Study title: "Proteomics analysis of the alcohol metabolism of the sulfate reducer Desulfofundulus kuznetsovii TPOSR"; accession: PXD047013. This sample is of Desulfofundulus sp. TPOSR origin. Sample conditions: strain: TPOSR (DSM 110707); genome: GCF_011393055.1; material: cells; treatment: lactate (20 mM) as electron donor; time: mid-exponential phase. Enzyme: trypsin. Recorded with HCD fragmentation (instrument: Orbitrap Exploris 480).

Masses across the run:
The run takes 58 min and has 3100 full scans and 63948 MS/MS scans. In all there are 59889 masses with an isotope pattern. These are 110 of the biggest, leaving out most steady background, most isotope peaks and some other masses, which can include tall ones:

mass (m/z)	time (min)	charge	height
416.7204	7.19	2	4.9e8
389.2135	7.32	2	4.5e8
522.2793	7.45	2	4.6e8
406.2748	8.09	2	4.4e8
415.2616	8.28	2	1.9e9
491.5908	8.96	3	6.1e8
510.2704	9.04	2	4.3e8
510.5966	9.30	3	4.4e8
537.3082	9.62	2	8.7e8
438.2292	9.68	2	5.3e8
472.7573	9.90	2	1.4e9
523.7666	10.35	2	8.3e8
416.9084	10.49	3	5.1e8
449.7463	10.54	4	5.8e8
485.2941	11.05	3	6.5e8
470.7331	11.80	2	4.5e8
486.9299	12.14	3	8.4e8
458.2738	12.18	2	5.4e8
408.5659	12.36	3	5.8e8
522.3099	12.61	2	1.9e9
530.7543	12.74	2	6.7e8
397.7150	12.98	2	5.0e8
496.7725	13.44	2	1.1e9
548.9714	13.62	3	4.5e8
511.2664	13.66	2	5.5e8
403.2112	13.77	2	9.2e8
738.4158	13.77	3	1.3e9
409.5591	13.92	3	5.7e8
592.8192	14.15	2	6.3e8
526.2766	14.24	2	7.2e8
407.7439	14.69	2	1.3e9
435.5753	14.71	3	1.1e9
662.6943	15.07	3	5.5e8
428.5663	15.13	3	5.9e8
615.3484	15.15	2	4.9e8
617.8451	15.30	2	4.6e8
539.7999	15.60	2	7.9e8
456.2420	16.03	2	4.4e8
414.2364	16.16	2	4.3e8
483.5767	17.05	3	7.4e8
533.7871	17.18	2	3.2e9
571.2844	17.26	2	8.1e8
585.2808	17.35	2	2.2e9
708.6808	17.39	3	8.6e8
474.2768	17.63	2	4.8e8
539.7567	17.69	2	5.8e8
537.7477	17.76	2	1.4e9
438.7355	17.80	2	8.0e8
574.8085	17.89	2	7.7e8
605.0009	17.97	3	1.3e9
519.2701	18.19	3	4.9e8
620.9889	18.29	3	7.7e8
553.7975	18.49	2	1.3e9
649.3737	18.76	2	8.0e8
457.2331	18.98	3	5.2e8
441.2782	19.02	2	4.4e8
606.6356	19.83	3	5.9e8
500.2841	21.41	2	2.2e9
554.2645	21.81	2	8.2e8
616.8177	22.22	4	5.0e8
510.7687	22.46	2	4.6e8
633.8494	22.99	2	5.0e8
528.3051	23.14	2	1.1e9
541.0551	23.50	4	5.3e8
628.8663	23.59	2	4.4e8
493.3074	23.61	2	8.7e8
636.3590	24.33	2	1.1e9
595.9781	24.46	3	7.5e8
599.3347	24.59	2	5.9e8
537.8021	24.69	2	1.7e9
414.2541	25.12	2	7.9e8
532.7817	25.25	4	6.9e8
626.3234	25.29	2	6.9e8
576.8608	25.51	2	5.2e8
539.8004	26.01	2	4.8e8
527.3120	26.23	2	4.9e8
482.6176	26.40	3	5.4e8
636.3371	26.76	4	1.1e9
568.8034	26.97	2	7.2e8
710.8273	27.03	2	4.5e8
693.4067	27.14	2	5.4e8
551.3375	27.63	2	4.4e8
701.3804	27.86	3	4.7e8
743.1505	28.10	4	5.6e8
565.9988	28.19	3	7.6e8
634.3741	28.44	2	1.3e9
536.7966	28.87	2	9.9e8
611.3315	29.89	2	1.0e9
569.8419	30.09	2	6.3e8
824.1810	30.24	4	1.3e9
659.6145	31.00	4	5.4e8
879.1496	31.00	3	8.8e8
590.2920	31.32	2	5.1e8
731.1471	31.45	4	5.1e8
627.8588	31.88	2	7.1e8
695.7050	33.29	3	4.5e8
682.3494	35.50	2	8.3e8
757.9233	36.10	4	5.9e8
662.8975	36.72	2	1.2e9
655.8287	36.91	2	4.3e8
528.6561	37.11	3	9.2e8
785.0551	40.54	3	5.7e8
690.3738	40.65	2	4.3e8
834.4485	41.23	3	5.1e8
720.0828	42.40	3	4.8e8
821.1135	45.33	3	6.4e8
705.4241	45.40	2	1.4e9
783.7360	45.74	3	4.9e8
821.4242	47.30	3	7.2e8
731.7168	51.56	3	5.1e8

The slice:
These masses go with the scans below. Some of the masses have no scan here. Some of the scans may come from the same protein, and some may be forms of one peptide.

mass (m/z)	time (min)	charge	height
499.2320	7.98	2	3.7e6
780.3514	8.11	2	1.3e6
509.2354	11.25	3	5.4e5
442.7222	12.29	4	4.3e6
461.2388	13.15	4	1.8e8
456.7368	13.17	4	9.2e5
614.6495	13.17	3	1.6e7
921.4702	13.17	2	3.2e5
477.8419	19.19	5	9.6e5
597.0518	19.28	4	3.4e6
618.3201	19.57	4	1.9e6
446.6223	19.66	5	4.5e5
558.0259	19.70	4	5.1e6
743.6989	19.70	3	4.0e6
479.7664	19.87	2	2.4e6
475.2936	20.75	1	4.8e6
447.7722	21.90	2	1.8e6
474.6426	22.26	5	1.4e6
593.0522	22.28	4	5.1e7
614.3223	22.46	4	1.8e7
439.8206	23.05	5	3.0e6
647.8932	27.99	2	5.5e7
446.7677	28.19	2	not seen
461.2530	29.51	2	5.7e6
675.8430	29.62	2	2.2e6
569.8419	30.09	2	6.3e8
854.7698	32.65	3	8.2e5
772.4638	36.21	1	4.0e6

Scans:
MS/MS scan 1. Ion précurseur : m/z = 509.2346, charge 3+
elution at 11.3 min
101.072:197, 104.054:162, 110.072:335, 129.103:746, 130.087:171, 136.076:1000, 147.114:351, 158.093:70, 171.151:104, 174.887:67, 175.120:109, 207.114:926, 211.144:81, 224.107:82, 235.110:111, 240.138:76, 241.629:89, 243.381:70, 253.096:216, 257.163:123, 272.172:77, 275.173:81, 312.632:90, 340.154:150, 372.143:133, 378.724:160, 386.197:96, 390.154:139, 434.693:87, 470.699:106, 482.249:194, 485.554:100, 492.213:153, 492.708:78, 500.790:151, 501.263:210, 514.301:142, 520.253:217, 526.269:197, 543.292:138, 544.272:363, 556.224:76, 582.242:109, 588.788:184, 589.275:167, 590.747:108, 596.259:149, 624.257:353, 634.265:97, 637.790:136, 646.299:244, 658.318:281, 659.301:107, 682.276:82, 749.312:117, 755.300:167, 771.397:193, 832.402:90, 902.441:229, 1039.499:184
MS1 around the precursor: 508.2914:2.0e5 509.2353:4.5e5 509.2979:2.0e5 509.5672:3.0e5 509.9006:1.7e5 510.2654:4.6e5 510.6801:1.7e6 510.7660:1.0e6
Fragment ions: immonium Q at 101.072 | immonium M at 104.054 | immonium H at 110.072 | y1-H2O at 129.103 | y1-NH3 at 130.087 | immonium Y at 136.076 | y1 at 147.114 | a2 at 207.114 | b2 at 235.110 | int DH at 253.096 | y2-H2O at 257.163 | y2 at 275.173 | b5++ at 312.632 | y7++ at 386.197 | int DHH at 390.154 | b7++ at 434.693 | y12+++ at 485.554 | b8++ at 492.213 | y9++ at 520.253 | y5-NH3 at 526.269 | y5 at 543.292 | b10-NH3++ at 582.242 | y10++ at 588.788 | b10++ at 590.747 | a5 at 596.259 | b5 at 624.257 | y11-NH3++ at 637.790 | y11++ at 646.299 | y6 at 658.318 | b6 at 755.300 | y7 at 771.397 | y8 at 902.441 | y9 at 1039.499
Top candidate: AYDHHMLDQS(-h2o)AQK (moderate, 80%); alternatively AYDHHMLD(-h2o)QSAQK (very low, 5%)

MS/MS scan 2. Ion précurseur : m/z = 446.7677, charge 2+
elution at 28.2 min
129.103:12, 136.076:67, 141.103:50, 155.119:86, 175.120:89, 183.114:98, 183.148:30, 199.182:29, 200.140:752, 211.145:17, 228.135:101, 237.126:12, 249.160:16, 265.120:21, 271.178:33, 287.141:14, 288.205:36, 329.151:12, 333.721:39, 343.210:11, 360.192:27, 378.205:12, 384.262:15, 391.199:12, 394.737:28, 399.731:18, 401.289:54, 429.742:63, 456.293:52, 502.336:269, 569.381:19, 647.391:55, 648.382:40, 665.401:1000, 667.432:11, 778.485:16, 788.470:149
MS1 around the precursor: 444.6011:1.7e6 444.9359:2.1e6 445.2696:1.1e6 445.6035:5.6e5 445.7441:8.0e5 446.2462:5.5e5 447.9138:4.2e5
Fragment ions: immonium Y at 136.076 | y1 at 175.120 | a2 at 200.140 | b2 at 228.135 | int YT-CO at 237.126 | int YT at 265.120 | y2-NH3 at 271.178 | y2 at 288.205 | int IYT-H2O at 360.192 | int IYT at 378.205 | y3-NH3 at 384.262 | b3 at 391.199 | y3 at 401.289 | y4 at 502.336 | y5-H2O at 647.391 | y5 at 665.401 | y6 at 778.485
Top candidate: NIYTILR (very high, 99%)

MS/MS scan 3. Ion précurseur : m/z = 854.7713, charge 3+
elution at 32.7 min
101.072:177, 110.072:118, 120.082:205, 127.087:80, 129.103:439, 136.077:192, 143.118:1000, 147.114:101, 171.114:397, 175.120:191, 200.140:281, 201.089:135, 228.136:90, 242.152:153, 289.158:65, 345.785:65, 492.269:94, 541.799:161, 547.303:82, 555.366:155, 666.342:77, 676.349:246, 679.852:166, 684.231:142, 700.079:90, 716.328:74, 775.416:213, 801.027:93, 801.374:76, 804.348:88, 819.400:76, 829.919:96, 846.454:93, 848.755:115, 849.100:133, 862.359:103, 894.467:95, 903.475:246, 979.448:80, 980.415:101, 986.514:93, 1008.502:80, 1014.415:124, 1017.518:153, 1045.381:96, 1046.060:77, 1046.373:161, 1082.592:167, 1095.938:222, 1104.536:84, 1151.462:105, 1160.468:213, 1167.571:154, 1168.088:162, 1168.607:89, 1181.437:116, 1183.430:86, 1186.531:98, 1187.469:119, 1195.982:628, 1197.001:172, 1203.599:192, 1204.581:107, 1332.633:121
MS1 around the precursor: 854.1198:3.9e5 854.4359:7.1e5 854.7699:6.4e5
Fragment ions: immonium Q at 101.072 | immonium F at 120.082 | y1 at 175.120 | a2 at 200.140 | b2 at 228.136 | b9++ at 492.269 | b10++ at 541.799 | y4 at 547.303 | y5 at 676.349 | b12++ at 679.852 | y6 at 775.416 | b15++ at 829.919 | y7 at 846.454 | prec-NH3+++ at 848.755 | b8-H2O at 894.467 | y8 at 903.475 | y18-H2O++ at 1008.502 | y9 at 1017.518 | b10 at 1082.592 | y21++ at 1167.571 | y11 at 1203.599 | y12 at 1332.633
Top candidate: NLKDGRVEAVFEGENGAVEQMLR at M+1 (very high, 99%)

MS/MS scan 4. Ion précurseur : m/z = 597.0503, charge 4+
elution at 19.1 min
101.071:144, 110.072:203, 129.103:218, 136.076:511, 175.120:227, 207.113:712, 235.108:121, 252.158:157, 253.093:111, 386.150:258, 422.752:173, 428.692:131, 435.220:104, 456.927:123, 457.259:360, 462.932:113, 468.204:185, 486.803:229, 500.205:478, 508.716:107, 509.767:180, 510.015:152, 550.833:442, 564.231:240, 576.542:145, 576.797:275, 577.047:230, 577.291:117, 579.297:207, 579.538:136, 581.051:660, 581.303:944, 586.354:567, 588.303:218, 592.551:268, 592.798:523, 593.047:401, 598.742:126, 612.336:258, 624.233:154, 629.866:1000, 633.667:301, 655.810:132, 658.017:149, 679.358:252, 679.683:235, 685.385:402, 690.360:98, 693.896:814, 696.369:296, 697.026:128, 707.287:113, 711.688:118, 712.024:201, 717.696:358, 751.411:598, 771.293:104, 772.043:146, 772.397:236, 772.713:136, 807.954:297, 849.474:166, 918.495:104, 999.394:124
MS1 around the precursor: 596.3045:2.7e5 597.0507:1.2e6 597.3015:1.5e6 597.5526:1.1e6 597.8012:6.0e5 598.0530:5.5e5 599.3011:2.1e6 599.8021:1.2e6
Fragment ions: immonium Q at 101.071 | immonium H at 110.072 | immonium Y at 136.076 | y1 at 175.120 | a2 at 207.113 | b2 at 235.108 | y4++ at 252.158 | int DH at 253.093 | b6++ at 386.150 | y7++ at 422.752 | y12+++ at 462.932 | y8++ at 486.803 | b8++ at 500.205 | y17++++ at 509.767 | y17++++ isotope at 510.015 | y9++ at 550.833 | b9++ at 564.231 | prec-CH4SO++++ at 581.051 | prec-CH4SO++++ isotope at 581.303 | y10++ at 586.354 | prec-H2O++++ at 592.551 | prec-NH3++++ at 592.798 | prec-NH3++++ isotope at 593.047 | b10-H2O++ at 598.742 | y11++ at 629.866 | y16+++ at 633.667 | y17+++ at 679.358 | y12-NH3++ at 685.385 | y12++ at 693.896 | b12++ at 707.287 | y18+++ at 717.696 | y13++ at 751.411 | b6 at 771.293 | y19+++ at 772.043 | y14++ at 807.954 | b8 at 999.394
Top candidate: AYDHHM(ox)LDQSAQKIVETARR (very high, 99%)

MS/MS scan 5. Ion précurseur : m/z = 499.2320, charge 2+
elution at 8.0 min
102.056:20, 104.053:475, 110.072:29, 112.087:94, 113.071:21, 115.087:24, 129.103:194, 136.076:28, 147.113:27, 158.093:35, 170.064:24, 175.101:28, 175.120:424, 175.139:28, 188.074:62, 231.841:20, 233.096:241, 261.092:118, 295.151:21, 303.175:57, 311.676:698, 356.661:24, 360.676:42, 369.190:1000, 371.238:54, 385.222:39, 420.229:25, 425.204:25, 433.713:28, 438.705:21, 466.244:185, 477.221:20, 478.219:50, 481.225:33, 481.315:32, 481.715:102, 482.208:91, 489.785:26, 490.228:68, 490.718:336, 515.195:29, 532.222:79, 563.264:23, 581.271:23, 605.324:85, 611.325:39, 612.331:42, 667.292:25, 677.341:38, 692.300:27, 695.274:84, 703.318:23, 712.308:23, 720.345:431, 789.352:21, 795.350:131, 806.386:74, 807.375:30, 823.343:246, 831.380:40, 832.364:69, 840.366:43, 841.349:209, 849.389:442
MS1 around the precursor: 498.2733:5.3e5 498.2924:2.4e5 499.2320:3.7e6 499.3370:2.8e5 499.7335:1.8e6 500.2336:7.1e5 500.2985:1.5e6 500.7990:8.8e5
Fragment ions: immonium E at 102.056 | immonium M at 104.053 | immonium R-NH3 at 112.087 | immonium Y at 136.076 | y1-NH3 at 158.093 | y1 at 175.120 | a2 at 233.096 | b2 at 261.092 | y2 at 303.175 | y4++ at 311.676 | y5-NH3++ at 360.676 | y5++ at 369.190 | y6++ at 433.713 | y3 at 466.244 | prec-H2O++ at 490.228 | prec-NH3++ at 490.718 | b4-NH3 at 515.195 | b4 at 532.222 | int DRYQ at 563.264 | y4-NH3 at 605.324 | y5-NH3 at 720.345 | a6 at 795.350 | b6 at 823.343 | y6-NH3 at 849.389
Top candidate: MEDRYQR (high, 95%)

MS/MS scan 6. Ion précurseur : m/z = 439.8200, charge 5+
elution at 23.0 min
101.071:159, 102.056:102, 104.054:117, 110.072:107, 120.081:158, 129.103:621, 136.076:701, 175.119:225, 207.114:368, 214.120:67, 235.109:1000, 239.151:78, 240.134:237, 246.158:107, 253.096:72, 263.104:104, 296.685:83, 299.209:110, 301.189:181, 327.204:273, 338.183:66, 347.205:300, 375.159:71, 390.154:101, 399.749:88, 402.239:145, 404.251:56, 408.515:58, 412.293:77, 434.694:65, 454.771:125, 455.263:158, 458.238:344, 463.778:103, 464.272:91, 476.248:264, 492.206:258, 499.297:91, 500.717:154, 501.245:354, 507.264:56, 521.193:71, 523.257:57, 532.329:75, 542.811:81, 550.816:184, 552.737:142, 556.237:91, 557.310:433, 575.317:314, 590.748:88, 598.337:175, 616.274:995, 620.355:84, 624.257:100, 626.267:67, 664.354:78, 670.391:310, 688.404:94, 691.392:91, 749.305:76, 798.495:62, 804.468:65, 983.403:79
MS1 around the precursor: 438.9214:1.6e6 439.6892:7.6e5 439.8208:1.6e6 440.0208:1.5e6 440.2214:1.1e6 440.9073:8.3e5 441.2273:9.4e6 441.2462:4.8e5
Fragment ions: no ion series assigned
Top candidate: no confident match

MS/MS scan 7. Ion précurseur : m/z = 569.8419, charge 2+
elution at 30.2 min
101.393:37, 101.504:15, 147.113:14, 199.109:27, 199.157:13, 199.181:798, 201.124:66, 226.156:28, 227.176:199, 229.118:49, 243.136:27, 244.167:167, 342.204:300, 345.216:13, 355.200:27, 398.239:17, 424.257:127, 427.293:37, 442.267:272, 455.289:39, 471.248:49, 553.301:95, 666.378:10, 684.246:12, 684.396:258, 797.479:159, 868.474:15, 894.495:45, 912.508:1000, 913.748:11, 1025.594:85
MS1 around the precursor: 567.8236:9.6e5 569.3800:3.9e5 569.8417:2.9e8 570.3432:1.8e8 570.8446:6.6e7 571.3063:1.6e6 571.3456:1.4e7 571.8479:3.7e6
Fragment ions: y1 at 147.113 | int PT at 199.109 | a2 at 199.181 | int ID-CO at 201.124 | y2-H2O at 226.156 | b2 at 227.176 | int ID at 229.118 | int LE at 243.136 | y2 at 244.167 | b3 at 342.204 | y3 at 345.216 | y4-H2O at 424.257 | a4 at 427.293 | y4 at 442.267 | b4 at 455.289 | int DILE at 471.248 | y5-H2O at 553.301 | y6 at 684.396 | y7 at 797.479 | y8-H2O at 894.495 | y8 at 912.508 | y9 at 1025.594
Top candidate: LIDILEPTPK (very high, 99%)

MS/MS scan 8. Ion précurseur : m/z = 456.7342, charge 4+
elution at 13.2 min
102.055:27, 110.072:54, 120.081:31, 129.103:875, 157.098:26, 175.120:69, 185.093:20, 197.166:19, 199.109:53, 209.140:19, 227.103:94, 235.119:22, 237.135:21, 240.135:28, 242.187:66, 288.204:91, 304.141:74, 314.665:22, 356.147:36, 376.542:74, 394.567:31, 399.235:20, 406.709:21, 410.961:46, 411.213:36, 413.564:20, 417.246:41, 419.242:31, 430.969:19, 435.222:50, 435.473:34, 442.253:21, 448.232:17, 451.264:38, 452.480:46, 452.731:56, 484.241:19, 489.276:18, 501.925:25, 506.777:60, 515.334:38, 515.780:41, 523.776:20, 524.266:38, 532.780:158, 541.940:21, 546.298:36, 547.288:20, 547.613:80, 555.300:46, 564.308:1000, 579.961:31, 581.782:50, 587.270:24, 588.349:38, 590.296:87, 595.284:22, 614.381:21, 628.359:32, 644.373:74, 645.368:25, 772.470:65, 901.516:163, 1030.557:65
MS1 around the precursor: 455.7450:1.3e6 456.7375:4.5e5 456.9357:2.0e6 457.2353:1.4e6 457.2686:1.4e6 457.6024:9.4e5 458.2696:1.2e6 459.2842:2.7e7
Fragment ions: immonium E at 102.055 | immonium H at 110.072 | immonium F at 120.081 | y1 at 175.120 | int HV-CO at 209.140 | int PH at 235.119 | int HV at 237.135 | y2 at 288.204 | b3 at 304.141 | b6-NH3++ at 314.665 | y3-H2O at 399.235 | y6++ at 411.213 | y3 at 417.246 | int PHVN at 448.232 | prec-NH3++++ at 452.480 | prec-NH3++++ isotope at 452.731 | y8-H2O++ at 523.776 | y8-NH3++ at 524.266 | y8++ at 532.780 | y4-NH3 at 547.288 | y9-NH3++ at 581.782 | y9++ at 590.296
Top candidate: S(-h2o)PHVNKDSREQFEIR (moderate, 70%)

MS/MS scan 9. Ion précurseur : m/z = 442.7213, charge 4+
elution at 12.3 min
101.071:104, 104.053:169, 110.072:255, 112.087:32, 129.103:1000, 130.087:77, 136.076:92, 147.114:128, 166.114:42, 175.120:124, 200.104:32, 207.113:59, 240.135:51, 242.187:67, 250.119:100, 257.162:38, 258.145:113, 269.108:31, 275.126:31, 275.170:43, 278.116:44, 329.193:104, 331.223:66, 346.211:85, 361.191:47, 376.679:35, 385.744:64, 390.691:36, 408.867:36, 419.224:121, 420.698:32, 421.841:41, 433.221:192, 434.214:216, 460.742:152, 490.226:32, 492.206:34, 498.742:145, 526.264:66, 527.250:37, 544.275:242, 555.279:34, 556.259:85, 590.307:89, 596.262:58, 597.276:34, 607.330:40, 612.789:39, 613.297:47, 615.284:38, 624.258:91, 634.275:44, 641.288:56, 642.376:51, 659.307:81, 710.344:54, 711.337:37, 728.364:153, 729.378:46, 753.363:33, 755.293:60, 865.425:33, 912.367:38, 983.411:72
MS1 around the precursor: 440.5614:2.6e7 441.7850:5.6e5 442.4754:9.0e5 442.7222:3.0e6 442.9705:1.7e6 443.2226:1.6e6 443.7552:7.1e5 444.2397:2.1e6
Fragment ions: immonium Q at 101.071 | immonium M at 104.053 | immonium H at 110.072 | y1-H2O at 129.103 | y1-NH3 at 130.087 | immonium Y at 136.076 | y1 at 147.114 | b2 at 242.187 | y2-H2O at 257.162 | y2-NH3 at 258.145 | y2 at 275.170 | y3 at 346.211 | b10+++ at 408.867 | b7++ at 433.221 | b8-NH3++ at 490.226 | b8++ at 498.742 | y5-H2O at 526.264 | y5-NH3 at 527.250 | y5 at 544.275 | b9++ at 555.279 | b10++ at 612.789 | y6-H2O at 641.288 | y6 at 659.307 | b6-NH3 at 711.337 | b6 at 728.364 | b7 at 865.425
Top candidate: LKAYDHHMLDQ(-nh3)SAQK (moderate, 70%)

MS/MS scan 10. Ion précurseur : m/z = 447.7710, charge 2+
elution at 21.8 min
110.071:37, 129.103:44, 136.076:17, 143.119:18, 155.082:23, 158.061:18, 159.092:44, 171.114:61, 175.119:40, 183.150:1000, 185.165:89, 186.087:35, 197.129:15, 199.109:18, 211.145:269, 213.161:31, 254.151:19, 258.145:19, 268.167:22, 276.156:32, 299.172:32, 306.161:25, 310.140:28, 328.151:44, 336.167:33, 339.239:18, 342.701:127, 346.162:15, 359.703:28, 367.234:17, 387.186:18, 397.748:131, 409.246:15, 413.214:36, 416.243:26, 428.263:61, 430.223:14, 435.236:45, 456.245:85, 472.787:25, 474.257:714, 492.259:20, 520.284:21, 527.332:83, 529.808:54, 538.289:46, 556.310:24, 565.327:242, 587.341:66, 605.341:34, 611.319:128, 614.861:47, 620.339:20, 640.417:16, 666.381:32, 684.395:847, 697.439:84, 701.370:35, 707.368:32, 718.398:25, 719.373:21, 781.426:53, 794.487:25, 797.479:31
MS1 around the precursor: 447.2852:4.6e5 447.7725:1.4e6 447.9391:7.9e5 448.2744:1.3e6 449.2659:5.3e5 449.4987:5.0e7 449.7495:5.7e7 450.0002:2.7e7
Fragment ions: y1-H2O at 129.103 | int PT-CO at 171.114 | a2 at 183.150 | int PT at 199.109 | b2 at 211.145 | y2-H2O at 258.145 | y2 at 276.156 | int PTE-H2O at 310.140 | int PTE at 328.151 | y6++ at 342.701 | int PLPT at 409.246 | y4-H2O at 456.245 | y4 at 474.257 | int PLPTE at 538.289 | y5 at 587.341 | y6-H2O at 666.381 | y6 at 684.395 | y7 at 797.479
Top candidate: PIPLPTEK (very high, 99%)

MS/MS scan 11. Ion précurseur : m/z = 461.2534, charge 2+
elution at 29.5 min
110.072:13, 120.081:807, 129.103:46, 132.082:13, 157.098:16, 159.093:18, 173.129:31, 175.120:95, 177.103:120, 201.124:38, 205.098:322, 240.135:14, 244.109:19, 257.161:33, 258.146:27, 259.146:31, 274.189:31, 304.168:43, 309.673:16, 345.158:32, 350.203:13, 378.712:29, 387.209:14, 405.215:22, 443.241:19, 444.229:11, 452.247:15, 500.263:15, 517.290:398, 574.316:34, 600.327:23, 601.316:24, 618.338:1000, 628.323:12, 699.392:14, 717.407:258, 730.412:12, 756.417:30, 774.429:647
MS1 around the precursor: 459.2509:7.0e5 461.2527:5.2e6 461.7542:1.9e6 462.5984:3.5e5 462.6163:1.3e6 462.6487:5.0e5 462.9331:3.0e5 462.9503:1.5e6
Fragment ions: immonium F at 120.081 | int GV-CO at 129.103 | int GV at 157.098 | immonium W at 159.093 | int VT-CO at 173.129 | y1 at 175.120 | a2 at 177.103 | int VT at 201.124 | b2 at 205.098 | int GVT-H2O at 240.135 | int GW at 244.109 | y2-NH3 at 257.161 | int GVT at 258.146 | y4++ at 259.146 | y2 at 274.189 | b3 at 304.168 | y5++ at 309.673 | int TGW at 345.158 | y6-H2O++ at 350.203 | y7-H2O++ at 378.712 | b4 at 405.215 | y3-NH3 at 443.241 | b5-H2O at 444.229 | prec-H2O++ at 452.247 | y4-NH3 at 500.263 | y4 at 517.290 | y5-H2O at 600.327 | y5-NH3 at 601.316 | y5 at 618.338 | y6-H2O at 699.392 | y6 at 717.407 | y7-H2O at 756.417 | y7 at 774.429
Top candidate: FGVTGWVR (very high, 99%)

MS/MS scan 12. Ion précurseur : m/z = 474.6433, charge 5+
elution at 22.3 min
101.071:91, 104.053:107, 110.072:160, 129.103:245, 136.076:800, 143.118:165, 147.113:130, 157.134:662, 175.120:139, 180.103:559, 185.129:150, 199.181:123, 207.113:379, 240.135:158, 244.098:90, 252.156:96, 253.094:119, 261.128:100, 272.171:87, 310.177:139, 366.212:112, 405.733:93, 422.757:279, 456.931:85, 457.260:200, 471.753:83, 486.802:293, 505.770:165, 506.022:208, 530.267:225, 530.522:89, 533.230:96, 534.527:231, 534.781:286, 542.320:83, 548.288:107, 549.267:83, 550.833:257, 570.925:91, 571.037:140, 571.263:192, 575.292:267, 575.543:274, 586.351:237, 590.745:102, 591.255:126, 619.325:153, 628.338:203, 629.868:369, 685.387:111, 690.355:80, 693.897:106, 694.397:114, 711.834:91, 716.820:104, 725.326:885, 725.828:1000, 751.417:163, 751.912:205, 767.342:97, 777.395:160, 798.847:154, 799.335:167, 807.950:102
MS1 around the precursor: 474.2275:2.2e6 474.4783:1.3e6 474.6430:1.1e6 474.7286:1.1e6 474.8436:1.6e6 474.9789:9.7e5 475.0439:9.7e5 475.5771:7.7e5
Relative to scan 4, the neutral mass is about 15.99 Da lighter. Shared peaks include that scan's y7++, y8++, y9++, y10++, y11++, y12++, y13++ and y14++. Moved by the same mass, divided by the ion's charge: scan 4's y16+++ to 628.338.
Fragment ions: immonium Q at 101.071 | immonium M at 104.053 | immonium H at 110.072 | immonium Y at 136.076 | y1 at 175.120 | a2 at 207.113 | b4++ at 244.098 | y4++ at 252.156 | y6++ at 366.212 | y7++ at 422.757 | y8++ at 486.802 | y9-NH3++ at 542.320 | y9++ at 550.833 | y10++ at 586.351 | b10-H2O++ at 590.745 | y16+++ at 628.338 | y11++ at 629.868 | y12-NH3++ at 685.387 | y12++ at 693.897 | y12++ isotope at 694.397 | y13++ at 751.417 | y13++ isotope at 751.912 | y14++ at 807.950
Top candidate: AYDHHMLDQSAQKIVETARR (very high, 99%)

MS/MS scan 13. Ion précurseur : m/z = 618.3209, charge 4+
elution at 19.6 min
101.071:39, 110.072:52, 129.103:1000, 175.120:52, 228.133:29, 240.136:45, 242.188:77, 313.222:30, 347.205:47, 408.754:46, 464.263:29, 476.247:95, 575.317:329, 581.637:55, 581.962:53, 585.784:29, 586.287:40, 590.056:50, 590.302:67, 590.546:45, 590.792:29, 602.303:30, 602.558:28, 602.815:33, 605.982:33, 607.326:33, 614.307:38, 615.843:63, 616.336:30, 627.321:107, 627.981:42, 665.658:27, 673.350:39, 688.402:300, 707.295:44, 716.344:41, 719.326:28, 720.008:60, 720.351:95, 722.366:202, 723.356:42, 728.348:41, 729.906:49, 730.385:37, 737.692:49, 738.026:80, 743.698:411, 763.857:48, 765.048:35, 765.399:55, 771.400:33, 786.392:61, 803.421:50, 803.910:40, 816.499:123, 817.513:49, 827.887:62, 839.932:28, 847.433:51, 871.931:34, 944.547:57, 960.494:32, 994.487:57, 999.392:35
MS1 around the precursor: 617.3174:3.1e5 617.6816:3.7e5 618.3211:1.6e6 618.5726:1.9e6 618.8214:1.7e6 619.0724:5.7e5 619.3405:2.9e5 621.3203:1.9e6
Fragment ions: immonium Q at 101.071 | immonium H at 110.072 | y1 at 175.120 | b2 at 242.188 | b3 at 313.222 | y3 at 347.205 | y7++ at 408.754 | y8-NH3++ at 464.263 | y4 at 476.247 | y5 at 575.317 | y15+++ at 581.637 | y11-NH3++ at 607.326 | y11++ at 615.843 | y16+++ at 627.321 | y17+++ at 665.658 | y12++ at 673.350 | y6 at 688.402 | b12-H2O++ at 719.326 | y18+++ at 720.008 | b12++ at 728.348 | y13++ at 729.906 | y19+++ at 743.698 | b13++ at 763.857 | y20+++ at 786.392 | y14++ at 803.421 | y7 at 816.499 | b14++ at 827.887 | b7-H2O at 847.433 | y15++ at 871.931 | y8 at 944.547
Top candidate: LKAYDHHM(ox)LDQSAQKIVETAR (very high, 99%)

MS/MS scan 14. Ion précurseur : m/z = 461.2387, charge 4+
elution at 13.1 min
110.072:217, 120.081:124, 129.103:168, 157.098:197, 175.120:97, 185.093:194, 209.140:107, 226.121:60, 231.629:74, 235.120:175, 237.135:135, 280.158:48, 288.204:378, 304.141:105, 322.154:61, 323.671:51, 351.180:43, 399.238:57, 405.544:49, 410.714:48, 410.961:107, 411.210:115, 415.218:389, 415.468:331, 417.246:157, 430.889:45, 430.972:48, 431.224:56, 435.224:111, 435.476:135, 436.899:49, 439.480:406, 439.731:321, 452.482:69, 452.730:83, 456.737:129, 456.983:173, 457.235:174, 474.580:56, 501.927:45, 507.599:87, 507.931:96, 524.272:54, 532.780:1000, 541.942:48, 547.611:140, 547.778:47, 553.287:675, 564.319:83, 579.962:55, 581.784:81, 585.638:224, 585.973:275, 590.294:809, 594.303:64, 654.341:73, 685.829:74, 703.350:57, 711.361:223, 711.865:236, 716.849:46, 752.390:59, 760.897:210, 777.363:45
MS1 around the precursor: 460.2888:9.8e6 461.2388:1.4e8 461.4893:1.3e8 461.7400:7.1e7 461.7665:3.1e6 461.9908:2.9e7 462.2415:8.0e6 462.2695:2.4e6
Fragment ions: immonium H at 110.072 | immonium F at 120.081 | a2 at 157.098 | y1 at 175.120 | b2 at 185.093 | int HV-CO at 209.140 | int PH at 235.120 | int HV at 237.135 | y2 at 288.204 | b3-H2O at 304.141 | b3 at 322.154 | b6-NH3++ at 323.671 | int HVN at 351.180 | y3-H2O at 399.238 | y6++ at 411.210 | y13++++ at 415.218 | y13++++ isotope at 415.468 | y3 at 417.246 | y14++++ at 439.480 | y14++++ isotope at 439.731 | prec-H2O++++ at 456.737 | prec-NH3++++ at 456.983 | prec-NH3++++ isotope at 457.235 | y11+++ at 474.580 | y12+++ at 507.599 | y12+++ isotope at 507.931 | y8-NH3++ at 524.272 | y8++ at 532.780 | y13+++ at 553.287 | y4 at 564.319 | y9-NH3++ at 581.784 | y14+++ at 585.638 | y14+++ isotope at 585.973 | y9++ at 590.294 | y10++ at 654.341 | y11++ at 711.361 | y11++ isotope at 711.865 | y12-NH3++ at 752.390 | y12++ at 760.897
Top candidate: SPHVNKDSREQFEIR (very high, 99%)

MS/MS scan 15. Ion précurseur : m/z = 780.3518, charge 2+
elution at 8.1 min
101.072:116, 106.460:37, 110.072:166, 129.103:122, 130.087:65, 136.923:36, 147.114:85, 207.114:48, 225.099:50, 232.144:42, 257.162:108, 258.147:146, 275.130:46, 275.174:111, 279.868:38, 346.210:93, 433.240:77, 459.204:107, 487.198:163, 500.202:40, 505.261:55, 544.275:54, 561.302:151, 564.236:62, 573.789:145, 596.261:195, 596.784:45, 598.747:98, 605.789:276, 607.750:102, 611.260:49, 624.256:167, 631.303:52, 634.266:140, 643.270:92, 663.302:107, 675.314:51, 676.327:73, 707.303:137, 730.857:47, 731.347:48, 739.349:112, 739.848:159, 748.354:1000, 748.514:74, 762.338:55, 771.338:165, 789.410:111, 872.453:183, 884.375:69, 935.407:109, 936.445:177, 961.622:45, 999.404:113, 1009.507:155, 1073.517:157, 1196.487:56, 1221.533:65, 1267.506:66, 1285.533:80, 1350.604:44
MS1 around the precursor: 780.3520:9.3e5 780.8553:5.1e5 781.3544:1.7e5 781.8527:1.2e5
Relative to scan 4, the neutral mass is about 825.48 Da lighter. Recurring here: that scan's b8, b8++, b9++ and b12++.
Fragment ions: immonium Q at 101.072 | immonium H at 110.072 | y1-H2O at 129.103 | y1-NH3 at 130.087 | y1 at 147.114 | a2 at 207.114 | y2-H2O at 257.162 | y2-NH3 at 258.147 | y2 at 275.174 | y3 at 346.210 | y4 at 433.240 | a4 at 459.204 | b4 at 487.198 | b8++ at 500.202 | y5-NH3 at 544.275 | y5 at 561.302 | b9++ at 564.236 | y10-CH4SO++ at 573.789 | a5 at 596.261 | y10-H2O++ at 596.784 | b10-H2O++ at 598.747 | y10++ at 605.789 | b10++ at 607.750 | b5 at 624.256 | y11-CH4SO++ at 631.303 | b11-H2O++ at 634.266 | b11++ at 643.270 | y11++ at 663.302 | y6 at 676.327 | b12++ at 707.303 | prec-CH4SO++ at 748.354 | prec-H2O++ at 771.338 | y7 at 789.410 | y8-CH4SO at 872.453 | b7 at 884.375 | b8-CH4SO at 935.407 | y8 at 936.445 | b8 at 999.404 | y9-CH4SO at 1009.507 | y9 at 1073.517 | b10-H2O at 1196.487 | b11-CH4SO at 1221.533 | b11 at 1285.533
Top candidate: AYDHHM(ox)LDQSAQK (very high, 99%)

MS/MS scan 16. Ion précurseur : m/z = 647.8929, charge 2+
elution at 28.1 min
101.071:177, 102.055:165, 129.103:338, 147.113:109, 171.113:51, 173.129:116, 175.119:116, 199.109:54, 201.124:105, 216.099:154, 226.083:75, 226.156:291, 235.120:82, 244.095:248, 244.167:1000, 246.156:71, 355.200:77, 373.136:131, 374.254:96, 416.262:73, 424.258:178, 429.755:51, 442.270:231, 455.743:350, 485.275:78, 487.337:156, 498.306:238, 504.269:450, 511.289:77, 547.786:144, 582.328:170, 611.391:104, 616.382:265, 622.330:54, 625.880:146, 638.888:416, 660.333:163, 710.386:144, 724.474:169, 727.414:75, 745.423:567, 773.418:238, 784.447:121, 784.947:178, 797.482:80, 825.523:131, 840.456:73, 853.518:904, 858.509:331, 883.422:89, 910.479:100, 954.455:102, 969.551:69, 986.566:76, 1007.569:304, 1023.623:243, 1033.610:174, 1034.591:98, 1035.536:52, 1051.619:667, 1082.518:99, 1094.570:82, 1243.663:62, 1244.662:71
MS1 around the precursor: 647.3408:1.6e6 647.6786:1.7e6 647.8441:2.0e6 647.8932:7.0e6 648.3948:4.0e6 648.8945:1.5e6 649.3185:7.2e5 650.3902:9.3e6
Relative to scan 7, this peptide measures about 156.10 Da heavier. Shared peaks include scan 7's y1, y2, y4 and y7. Shifted by that mass: scan 7's b3 to 498.306 (b4 here), b4 to 611.391 (b5 here).
Fragment ions: immonium E at 102.055 | y1-H2O at 129.103 | y1 at 147.113 | y2-H2O at 226.156 | y2 at 244.167 | y4-H2O at 424.258 | y4 at 442.270 | b4 at 498.306 | b5 at 611.391 | prec-H2O++ at 638.888 | b6 at 724.474 | y7 at 797.482 | a7 at 825.523 | b7 at 853.518 | a9 at 1023.623 | b9-H2O at 1033.610 | b9-NH3 at 1034.591 | b9 at 1051.619
Top candidate: RLIDILEPTPK (very high, 99%)

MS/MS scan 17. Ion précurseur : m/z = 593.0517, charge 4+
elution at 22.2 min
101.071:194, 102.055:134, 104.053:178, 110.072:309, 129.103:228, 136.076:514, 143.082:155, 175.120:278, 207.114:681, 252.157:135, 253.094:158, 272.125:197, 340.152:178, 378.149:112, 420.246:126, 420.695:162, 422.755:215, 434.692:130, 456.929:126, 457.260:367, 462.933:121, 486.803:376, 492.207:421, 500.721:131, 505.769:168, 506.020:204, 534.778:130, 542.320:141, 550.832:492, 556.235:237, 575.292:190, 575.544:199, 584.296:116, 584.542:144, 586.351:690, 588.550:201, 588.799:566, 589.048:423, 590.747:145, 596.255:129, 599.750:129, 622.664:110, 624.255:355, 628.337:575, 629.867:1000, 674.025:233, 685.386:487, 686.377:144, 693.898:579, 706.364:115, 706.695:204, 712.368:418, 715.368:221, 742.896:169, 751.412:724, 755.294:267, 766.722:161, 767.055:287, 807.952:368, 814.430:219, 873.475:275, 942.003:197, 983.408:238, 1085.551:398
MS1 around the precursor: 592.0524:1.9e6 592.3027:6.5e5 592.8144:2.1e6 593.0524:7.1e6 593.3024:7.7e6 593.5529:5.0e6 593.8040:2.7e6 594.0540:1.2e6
The same neutral mass as scan 12, at another charge and at about the same time. Recurring here: scan 12's y8++, y9++, y10++, y11++, y12++, y13++, y14++ and y16+++.
Fragment ions: immonium Q at 101.071 | immonium E at 102.055 | immonium M at 104.053 | immonium H at 110.072 | immonium Y at 136.076 | y1 at 175.120 | a2 at 207.114 | y4++ at 252.157 | int DH at 253.094 | b6++ at 378.149 | y11+++ at 420.246 | y7++ at 422.755 | b7++ at 434.692 | y12+++ at 462.933 | y8++ at 486.803 | b8++ at 492.207 | y17++++ at 505.769 | y17++++ isotope at 506.020 | y9-NH3++ at 542.320 | y9++ at 550.832 | b9++ at 556.235 | y19++++ at 575.292 | y19++++ isotope at 575.544 | y10++ at 586.351 | prec-H2O++++ at 588.550 | prec-NH3++++ at 588.799 | prec-NH3++++ isotope at 589.048 | b10-H2O++ at 590.747 | a5 at 596.255 | b10++ at 599.750 | b5 at 624.255 | y16+++ at 628.337 | y11++ at 629.867 | y17+++ at 674.025 | y12-NH3++ at 685.386 | y12++ at 693.898 | y18+++ at 712.368 | y13-NH3++ at 742.896 | y13++ at 751.412 | b6 at 755.294 | y19+++ at 766.722 | y19+++ isotope at 767.055 | y14++ at 807.952 | y15++ at 873.475 | y16++ at 942.003 | b8 at 983.408
Top candidate: AYDHHMLDQSAQKIVETARR (very high, 99%)

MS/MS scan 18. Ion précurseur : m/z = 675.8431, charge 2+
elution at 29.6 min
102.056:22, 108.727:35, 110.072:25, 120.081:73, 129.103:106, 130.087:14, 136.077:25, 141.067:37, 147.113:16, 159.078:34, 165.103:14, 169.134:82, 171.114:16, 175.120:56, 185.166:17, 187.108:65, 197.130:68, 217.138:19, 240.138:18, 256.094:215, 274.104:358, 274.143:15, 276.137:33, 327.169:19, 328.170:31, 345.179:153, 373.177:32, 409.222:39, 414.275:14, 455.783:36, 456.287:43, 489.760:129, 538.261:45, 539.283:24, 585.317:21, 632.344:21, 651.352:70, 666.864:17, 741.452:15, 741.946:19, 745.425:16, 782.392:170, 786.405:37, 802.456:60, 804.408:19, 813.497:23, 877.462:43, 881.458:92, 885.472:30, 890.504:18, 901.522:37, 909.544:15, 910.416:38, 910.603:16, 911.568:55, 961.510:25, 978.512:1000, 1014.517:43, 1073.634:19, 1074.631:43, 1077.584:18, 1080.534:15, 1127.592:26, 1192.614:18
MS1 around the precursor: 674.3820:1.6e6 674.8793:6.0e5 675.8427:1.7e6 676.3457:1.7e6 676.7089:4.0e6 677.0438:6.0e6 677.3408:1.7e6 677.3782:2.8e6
Fragment ions: immonium E at 102.056 | immonium Y at 136.077 | b2-H2O at 141.067 | b2 at 159.078 | int VP-CO at 169.134 | y1 at 175.120 | int VP at 197.130 | b3-H2O at 256.094 | b3 at 274.104 | int PVM at 328.170 | a4 at 345.179 | b4 at 373.177 | y3 at 409.222 | y8++ at 489.760 | y4 at 538.261 | y5 at 651.352 | y6 at 782.392 | y7 at 881.458 | y8 at 978.512 | y9 at 1077.584 | y10 at 1192.614
Top candidate: ASN(deam)VPVMLEAYR (very high, 99%)

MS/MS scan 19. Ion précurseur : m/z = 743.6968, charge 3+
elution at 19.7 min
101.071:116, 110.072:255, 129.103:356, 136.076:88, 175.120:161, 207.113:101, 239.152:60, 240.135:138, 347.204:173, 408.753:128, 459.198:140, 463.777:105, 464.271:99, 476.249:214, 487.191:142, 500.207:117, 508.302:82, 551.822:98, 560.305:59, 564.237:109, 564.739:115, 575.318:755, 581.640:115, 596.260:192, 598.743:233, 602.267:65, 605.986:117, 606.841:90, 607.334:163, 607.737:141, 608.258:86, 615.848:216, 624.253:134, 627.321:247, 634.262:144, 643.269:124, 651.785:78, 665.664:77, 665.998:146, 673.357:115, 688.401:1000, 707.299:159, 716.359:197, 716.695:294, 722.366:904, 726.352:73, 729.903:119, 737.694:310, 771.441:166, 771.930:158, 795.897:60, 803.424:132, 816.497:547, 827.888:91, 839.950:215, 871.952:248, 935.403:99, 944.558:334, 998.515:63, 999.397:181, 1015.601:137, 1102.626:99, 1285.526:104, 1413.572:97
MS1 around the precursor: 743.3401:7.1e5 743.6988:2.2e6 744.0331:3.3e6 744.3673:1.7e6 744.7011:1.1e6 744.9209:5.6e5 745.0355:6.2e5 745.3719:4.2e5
Compared with scan 4, this peptide measures about 156.10 Da lighter. The peaks in common include that scan's b8, b8++, b9++, b12++ and y1. Shifted by that mass, divided by the ion's charge: scan 4's y8++ to 408.753 (y7++ here), y10++ to 508.302 (y9++ here), y11++ to 551.822 (y10++ here), y12++ to 615.848 (y11++ here), y13++ to 673.357 (y12++ here).
Fragment ions: immonium Q at 101.071 | immonium H at 110.072 | immonium Y at 136.076 | y1 at 175.120 | a2 at 207.113 | y3 at 347.204 | y7++ at 408.753 | a4 at 459.198 | y8-H2O++ at 463.777 | y8-NH3++ at 464.271 | y4 at 476.249 | b4 at 487.191 | b8++ at 500.207 | y9++ at 508.302 | y10++ at 551.822 | b9++ at 564.237 | b9++ isotope at 564.739 | y5 at 575.318 | a5 at 596.260 | b10-H2O++ at 598.743 | y11-H2O++ at 606.841 | y11-NH3++ at 607.334 | y11++ at 615.848 | b5 at 624.253 | y16+++ at 627.321 | b11-H2O++ at 634.262 | b11++ at 643.269 | y17+++ at 665.664 | y17+++ isotope at 665.998 | y12++ at 673.357 | y6 at 688.401 | b12++ at 707.299 | prec-CH4SO+++ at 722.366 | y13++ at 729.903 | prec-H2O+++ at 737.694 | y14++ at 803.424 | y7 at 816.497 | b14++ at 827.888 | y15-CH4SO++ at 839.950 | y15++ at 871.952 | b8-CH4SO at 935.403 | y8 at 944.558 | b8 at 999.397 | y9 at 1015.601 | y10 at 1102.626 | b11 at 1285.526 | b12 at 1413.572
Top candidate: AYDHHM(ox)LDQSAQKIVETAR (very high, 99%)

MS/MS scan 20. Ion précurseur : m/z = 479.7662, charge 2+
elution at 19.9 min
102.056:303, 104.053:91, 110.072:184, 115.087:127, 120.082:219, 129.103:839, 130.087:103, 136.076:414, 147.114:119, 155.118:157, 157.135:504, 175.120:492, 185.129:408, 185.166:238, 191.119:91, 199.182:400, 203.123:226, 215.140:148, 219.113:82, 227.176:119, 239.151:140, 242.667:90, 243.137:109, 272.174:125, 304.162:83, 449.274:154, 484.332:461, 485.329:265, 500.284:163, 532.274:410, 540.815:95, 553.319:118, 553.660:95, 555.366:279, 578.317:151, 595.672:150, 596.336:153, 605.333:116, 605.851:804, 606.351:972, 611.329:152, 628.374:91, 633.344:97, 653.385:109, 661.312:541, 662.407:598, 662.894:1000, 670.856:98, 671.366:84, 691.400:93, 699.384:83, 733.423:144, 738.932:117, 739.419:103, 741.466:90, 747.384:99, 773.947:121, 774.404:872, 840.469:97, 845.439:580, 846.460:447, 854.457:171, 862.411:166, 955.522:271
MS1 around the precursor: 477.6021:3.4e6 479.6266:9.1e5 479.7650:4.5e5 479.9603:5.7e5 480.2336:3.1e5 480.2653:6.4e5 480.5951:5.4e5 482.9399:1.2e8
Fragment ions: immonium E at 102.056 | a2 at 157.135 | y1 at 175.120 | b2 at 185.129 | y2 at 304.162 | y4 at 532.274 | y5 at 661.312 | y6 at 774.404 | y7 at 845.439
Top candidate: IALEVEER (high, 85%); alternatively IALEQAGEK (very low, 10%)

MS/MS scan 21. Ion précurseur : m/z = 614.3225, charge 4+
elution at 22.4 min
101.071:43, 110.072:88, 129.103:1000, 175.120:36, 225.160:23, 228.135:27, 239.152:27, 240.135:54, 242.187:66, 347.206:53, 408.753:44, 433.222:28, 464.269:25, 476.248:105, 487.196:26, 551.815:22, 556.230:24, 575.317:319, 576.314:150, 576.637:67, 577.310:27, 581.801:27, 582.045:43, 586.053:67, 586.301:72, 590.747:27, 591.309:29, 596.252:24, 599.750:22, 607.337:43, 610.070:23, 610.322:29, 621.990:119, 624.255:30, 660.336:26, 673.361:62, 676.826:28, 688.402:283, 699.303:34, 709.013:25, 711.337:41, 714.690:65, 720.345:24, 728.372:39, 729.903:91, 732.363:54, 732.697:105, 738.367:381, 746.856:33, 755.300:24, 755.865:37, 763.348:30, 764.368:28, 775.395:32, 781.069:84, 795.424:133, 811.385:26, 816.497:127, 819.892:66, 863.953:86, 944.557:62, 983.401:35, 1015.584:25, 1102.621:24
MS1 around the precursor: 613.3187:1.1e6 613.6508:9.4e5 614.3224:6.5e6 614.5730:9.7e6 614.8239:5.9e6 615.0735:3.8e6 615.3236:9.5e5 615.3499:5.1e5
Against scan 13, this peptide measures about 15.99 Da lighter. Shared peaks include that scan's y4, y5, y6, y7, y7++, y8, y12++ and y13++. Shifted by that mass, divided by the ion's charge: scan 13's b12++ to 720.345, b13++ to 755.865, b14++ to 819.892, y14++ to 795.424, y15++ to 863.953.
Fragment ions: immonium Q at 101.071 | immonium H at 110.072 | y1 at 175.120 | b2-NH3 at 225.160 | b2 at 242.187 | y3 at 347.206 | y7++ at 408.753 | b7++ at 433.222 | y8-NH3++ at 464.269 | y4 at 476.248 | int AYDH at 487.196 | y10++ at 551.815 | y5 at 575.317 | y20++++ at 586.053 | y20++++ isotope at 586.301 | y11-NH3++ at 607.337 | prec-NH3++++ at 610.070 | prec-NH3++++ isotope at 610.322 | y16+++ at 621.990 | y12++ at 673.361 | b11++ at 676.826 | y6 at 688.402 | y18+++ at 714.690 | b12++ at 720.345 | b6 at 728.372 | y13++ at 729.903 | y19+++ at 738.367 | b13-H2O++ at 746.856 | b13++ at 755.865 | y20+++ at 781.069 | y14++ at 795.424 | b14-NH3++ at 811.385 | y7 at 816.497 | b14++ at 819.892 | y15++ at 863.953 | y8 at 944.557 | y10 at 1102.621
Top candidate: LKAYDHHMLDQSAQKIVETAR (very high, 99%)

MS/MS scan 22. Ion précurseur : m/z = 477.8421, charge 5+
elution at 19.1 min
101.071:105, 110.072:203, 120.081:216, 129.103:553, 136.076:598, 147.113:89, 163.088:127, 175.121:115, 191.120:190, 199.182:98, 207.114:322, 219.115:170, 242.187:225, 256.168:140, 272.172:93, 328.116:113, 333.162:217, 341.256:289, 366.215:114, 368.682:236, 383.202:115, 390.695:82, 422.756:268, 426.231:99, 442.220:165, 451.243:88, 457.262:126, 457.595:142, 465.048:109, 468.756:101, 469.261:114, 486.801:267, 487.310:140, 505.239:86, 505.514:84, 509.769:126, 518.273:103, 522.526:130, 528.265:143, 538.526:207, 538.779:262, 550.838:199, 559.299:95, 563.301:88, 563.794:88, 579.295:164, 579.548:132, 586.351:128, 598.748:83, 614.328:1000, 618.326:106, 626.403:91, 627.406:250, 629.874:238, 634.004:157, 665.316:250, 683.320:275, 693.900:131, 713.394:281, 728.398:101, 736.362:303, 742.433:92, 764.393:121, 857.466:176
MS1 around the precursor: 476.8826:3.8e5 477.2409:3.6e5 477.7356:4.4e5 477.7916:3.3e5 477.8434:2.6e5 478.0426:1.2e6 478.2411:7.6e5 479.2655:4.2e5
The same neutral mass as scan 4, in a different charge state and at about the same time. Shared peaks include that scan's y1, y7++, y8++, y9++, y10++, y11++ and y12++.
Fragment ions: immonium Q at 101.071 | immonium H at 110.072 | immonium Y at 136.076 | y1 at 175.121 | a2 at 207.114 | int KIV at 341.256 | y6++ at 366.215 | y7++ at 422.756 | prec-CH4SO^5 at 465.048 | y8++ at 486.801 | y9++ at 550.838 | y10++ at 586.351 | b10-H2O++ at 598.748 | y5-H2O at 614.328 | y11++ at 629.874 | y12++ at 693.900 | y6-H2O at 713.394
Top candidate: AYDHHM(ox)LDQSAQKIVETARR (high, 90%)

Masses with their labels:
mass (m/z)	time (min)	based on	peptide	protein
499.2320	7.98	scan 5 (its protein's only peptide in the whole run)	MEDRYQR	moaA (rests on one peptide)
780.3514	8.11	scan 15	AYDHHM(ox)LDQSAQK	rpsJ
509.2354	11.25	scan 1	AYDHHMLDQS(-h2o)AQK (site uncertain)	rpsJ
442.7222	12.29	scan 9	LKAYDHHMLDQ(-nh3)SAQK (uncertain)	rpsJ, if the peptide is right
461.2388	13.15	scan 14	SPHVNKDSREQFEIR	rpsJ
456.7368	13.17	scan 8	S(-h2o)PHVNKDSREQFEIR (uncertain)	rpsJ, if the peptide is right
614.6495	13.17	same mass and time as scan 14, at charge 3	SPHVNKDSREQFEIR	rpsJ
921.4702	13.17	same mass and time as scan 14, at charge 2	SPHVNKDSREQFEIR	rpsJ
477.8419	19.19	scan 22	AYDHHM(ox)LDQSAQKIVETARR	rpsJ
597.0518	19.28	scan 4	AYDHHM(ox)LDQSAQKIVETARR	rpsJ
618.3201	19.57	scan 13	LKAYDHHM(ox)LDQSAQKIVETAR	rpsJ
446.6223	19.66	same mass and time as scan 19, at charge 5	AYDHHM(ox)LDQSAQKIVETAR	rpsJ
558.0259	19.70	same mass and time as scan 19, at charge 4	AYDHHM(ox)LDQSAQKIVETAR	rpsJ
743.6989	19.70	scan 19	AYDHHM(ox)LDQSAQKIVETAR	rpsJ
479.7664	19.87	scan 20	IALEVEER	ispG
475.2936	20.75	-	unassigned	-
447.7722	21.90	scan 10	PIPLPTEK	rpsJ
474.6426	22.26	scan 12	AYDHHMLDQSAQKIVETARR	rpsJ
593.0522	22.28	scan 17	AYDHHMLDQSAQKIVETARR	rpsJ
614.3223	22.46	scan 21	LKAYDHHMLDQSAQKIVETAR	rpsJ
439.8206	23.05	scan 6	unassigned	-
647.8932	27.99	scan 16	RLIDILEPTPK	rpsJ
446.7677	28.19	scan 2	NIYTILR	rpsJ
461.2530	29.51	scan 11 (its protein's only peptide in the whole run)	FGVTGWVR	Acylphosphatase (A0A1M6LXJ6) (rests on one peptide)
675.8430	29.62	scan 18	ASN(deam)VPVMLEAYR	ispG
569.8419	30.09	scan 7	LIDILEPTPK	rpsJ
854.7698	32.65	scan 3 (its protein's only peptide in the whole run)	NLKDGRVEAVFEGENGAVEQMLR at M+1	Acylphosphatase (A0A1M6LXJ6) (rests on one peptide)
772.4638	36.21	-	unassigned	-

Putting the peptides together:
- Scans 1, 2, 4, 7, 10, 12, 13, 14, 15, 16, 17, 19, 21 and 22: 9 peptides of Small ribosomal subunit protein uS10 (rpsJ, A0A1M6G7F8, Desulfofundulus thermosubterraneus). These scans cover residues 10-31, 39-68 and 72-82 of its 102 residues. Scans 8 and 9 may belong here too.
- Scans 3 and 11: 2 peptides of Acylphosphatase (SAMN02745219_03267, A0A1M6LXJ6, Desulfofundulus thermosubterraneus). These scans cover residues 28-58 of its 92 residues.
- Scans 18 and 20: 2 peptides of 4-hydroxy-3-methylbut-2-en-1-yl diphosphate synthase (flavodoxin) (ispG, A0A1M6B485, Desulfofundulus thermosubterraneus). These scans cover residues 176-187 and 277-284 of its 353 residues.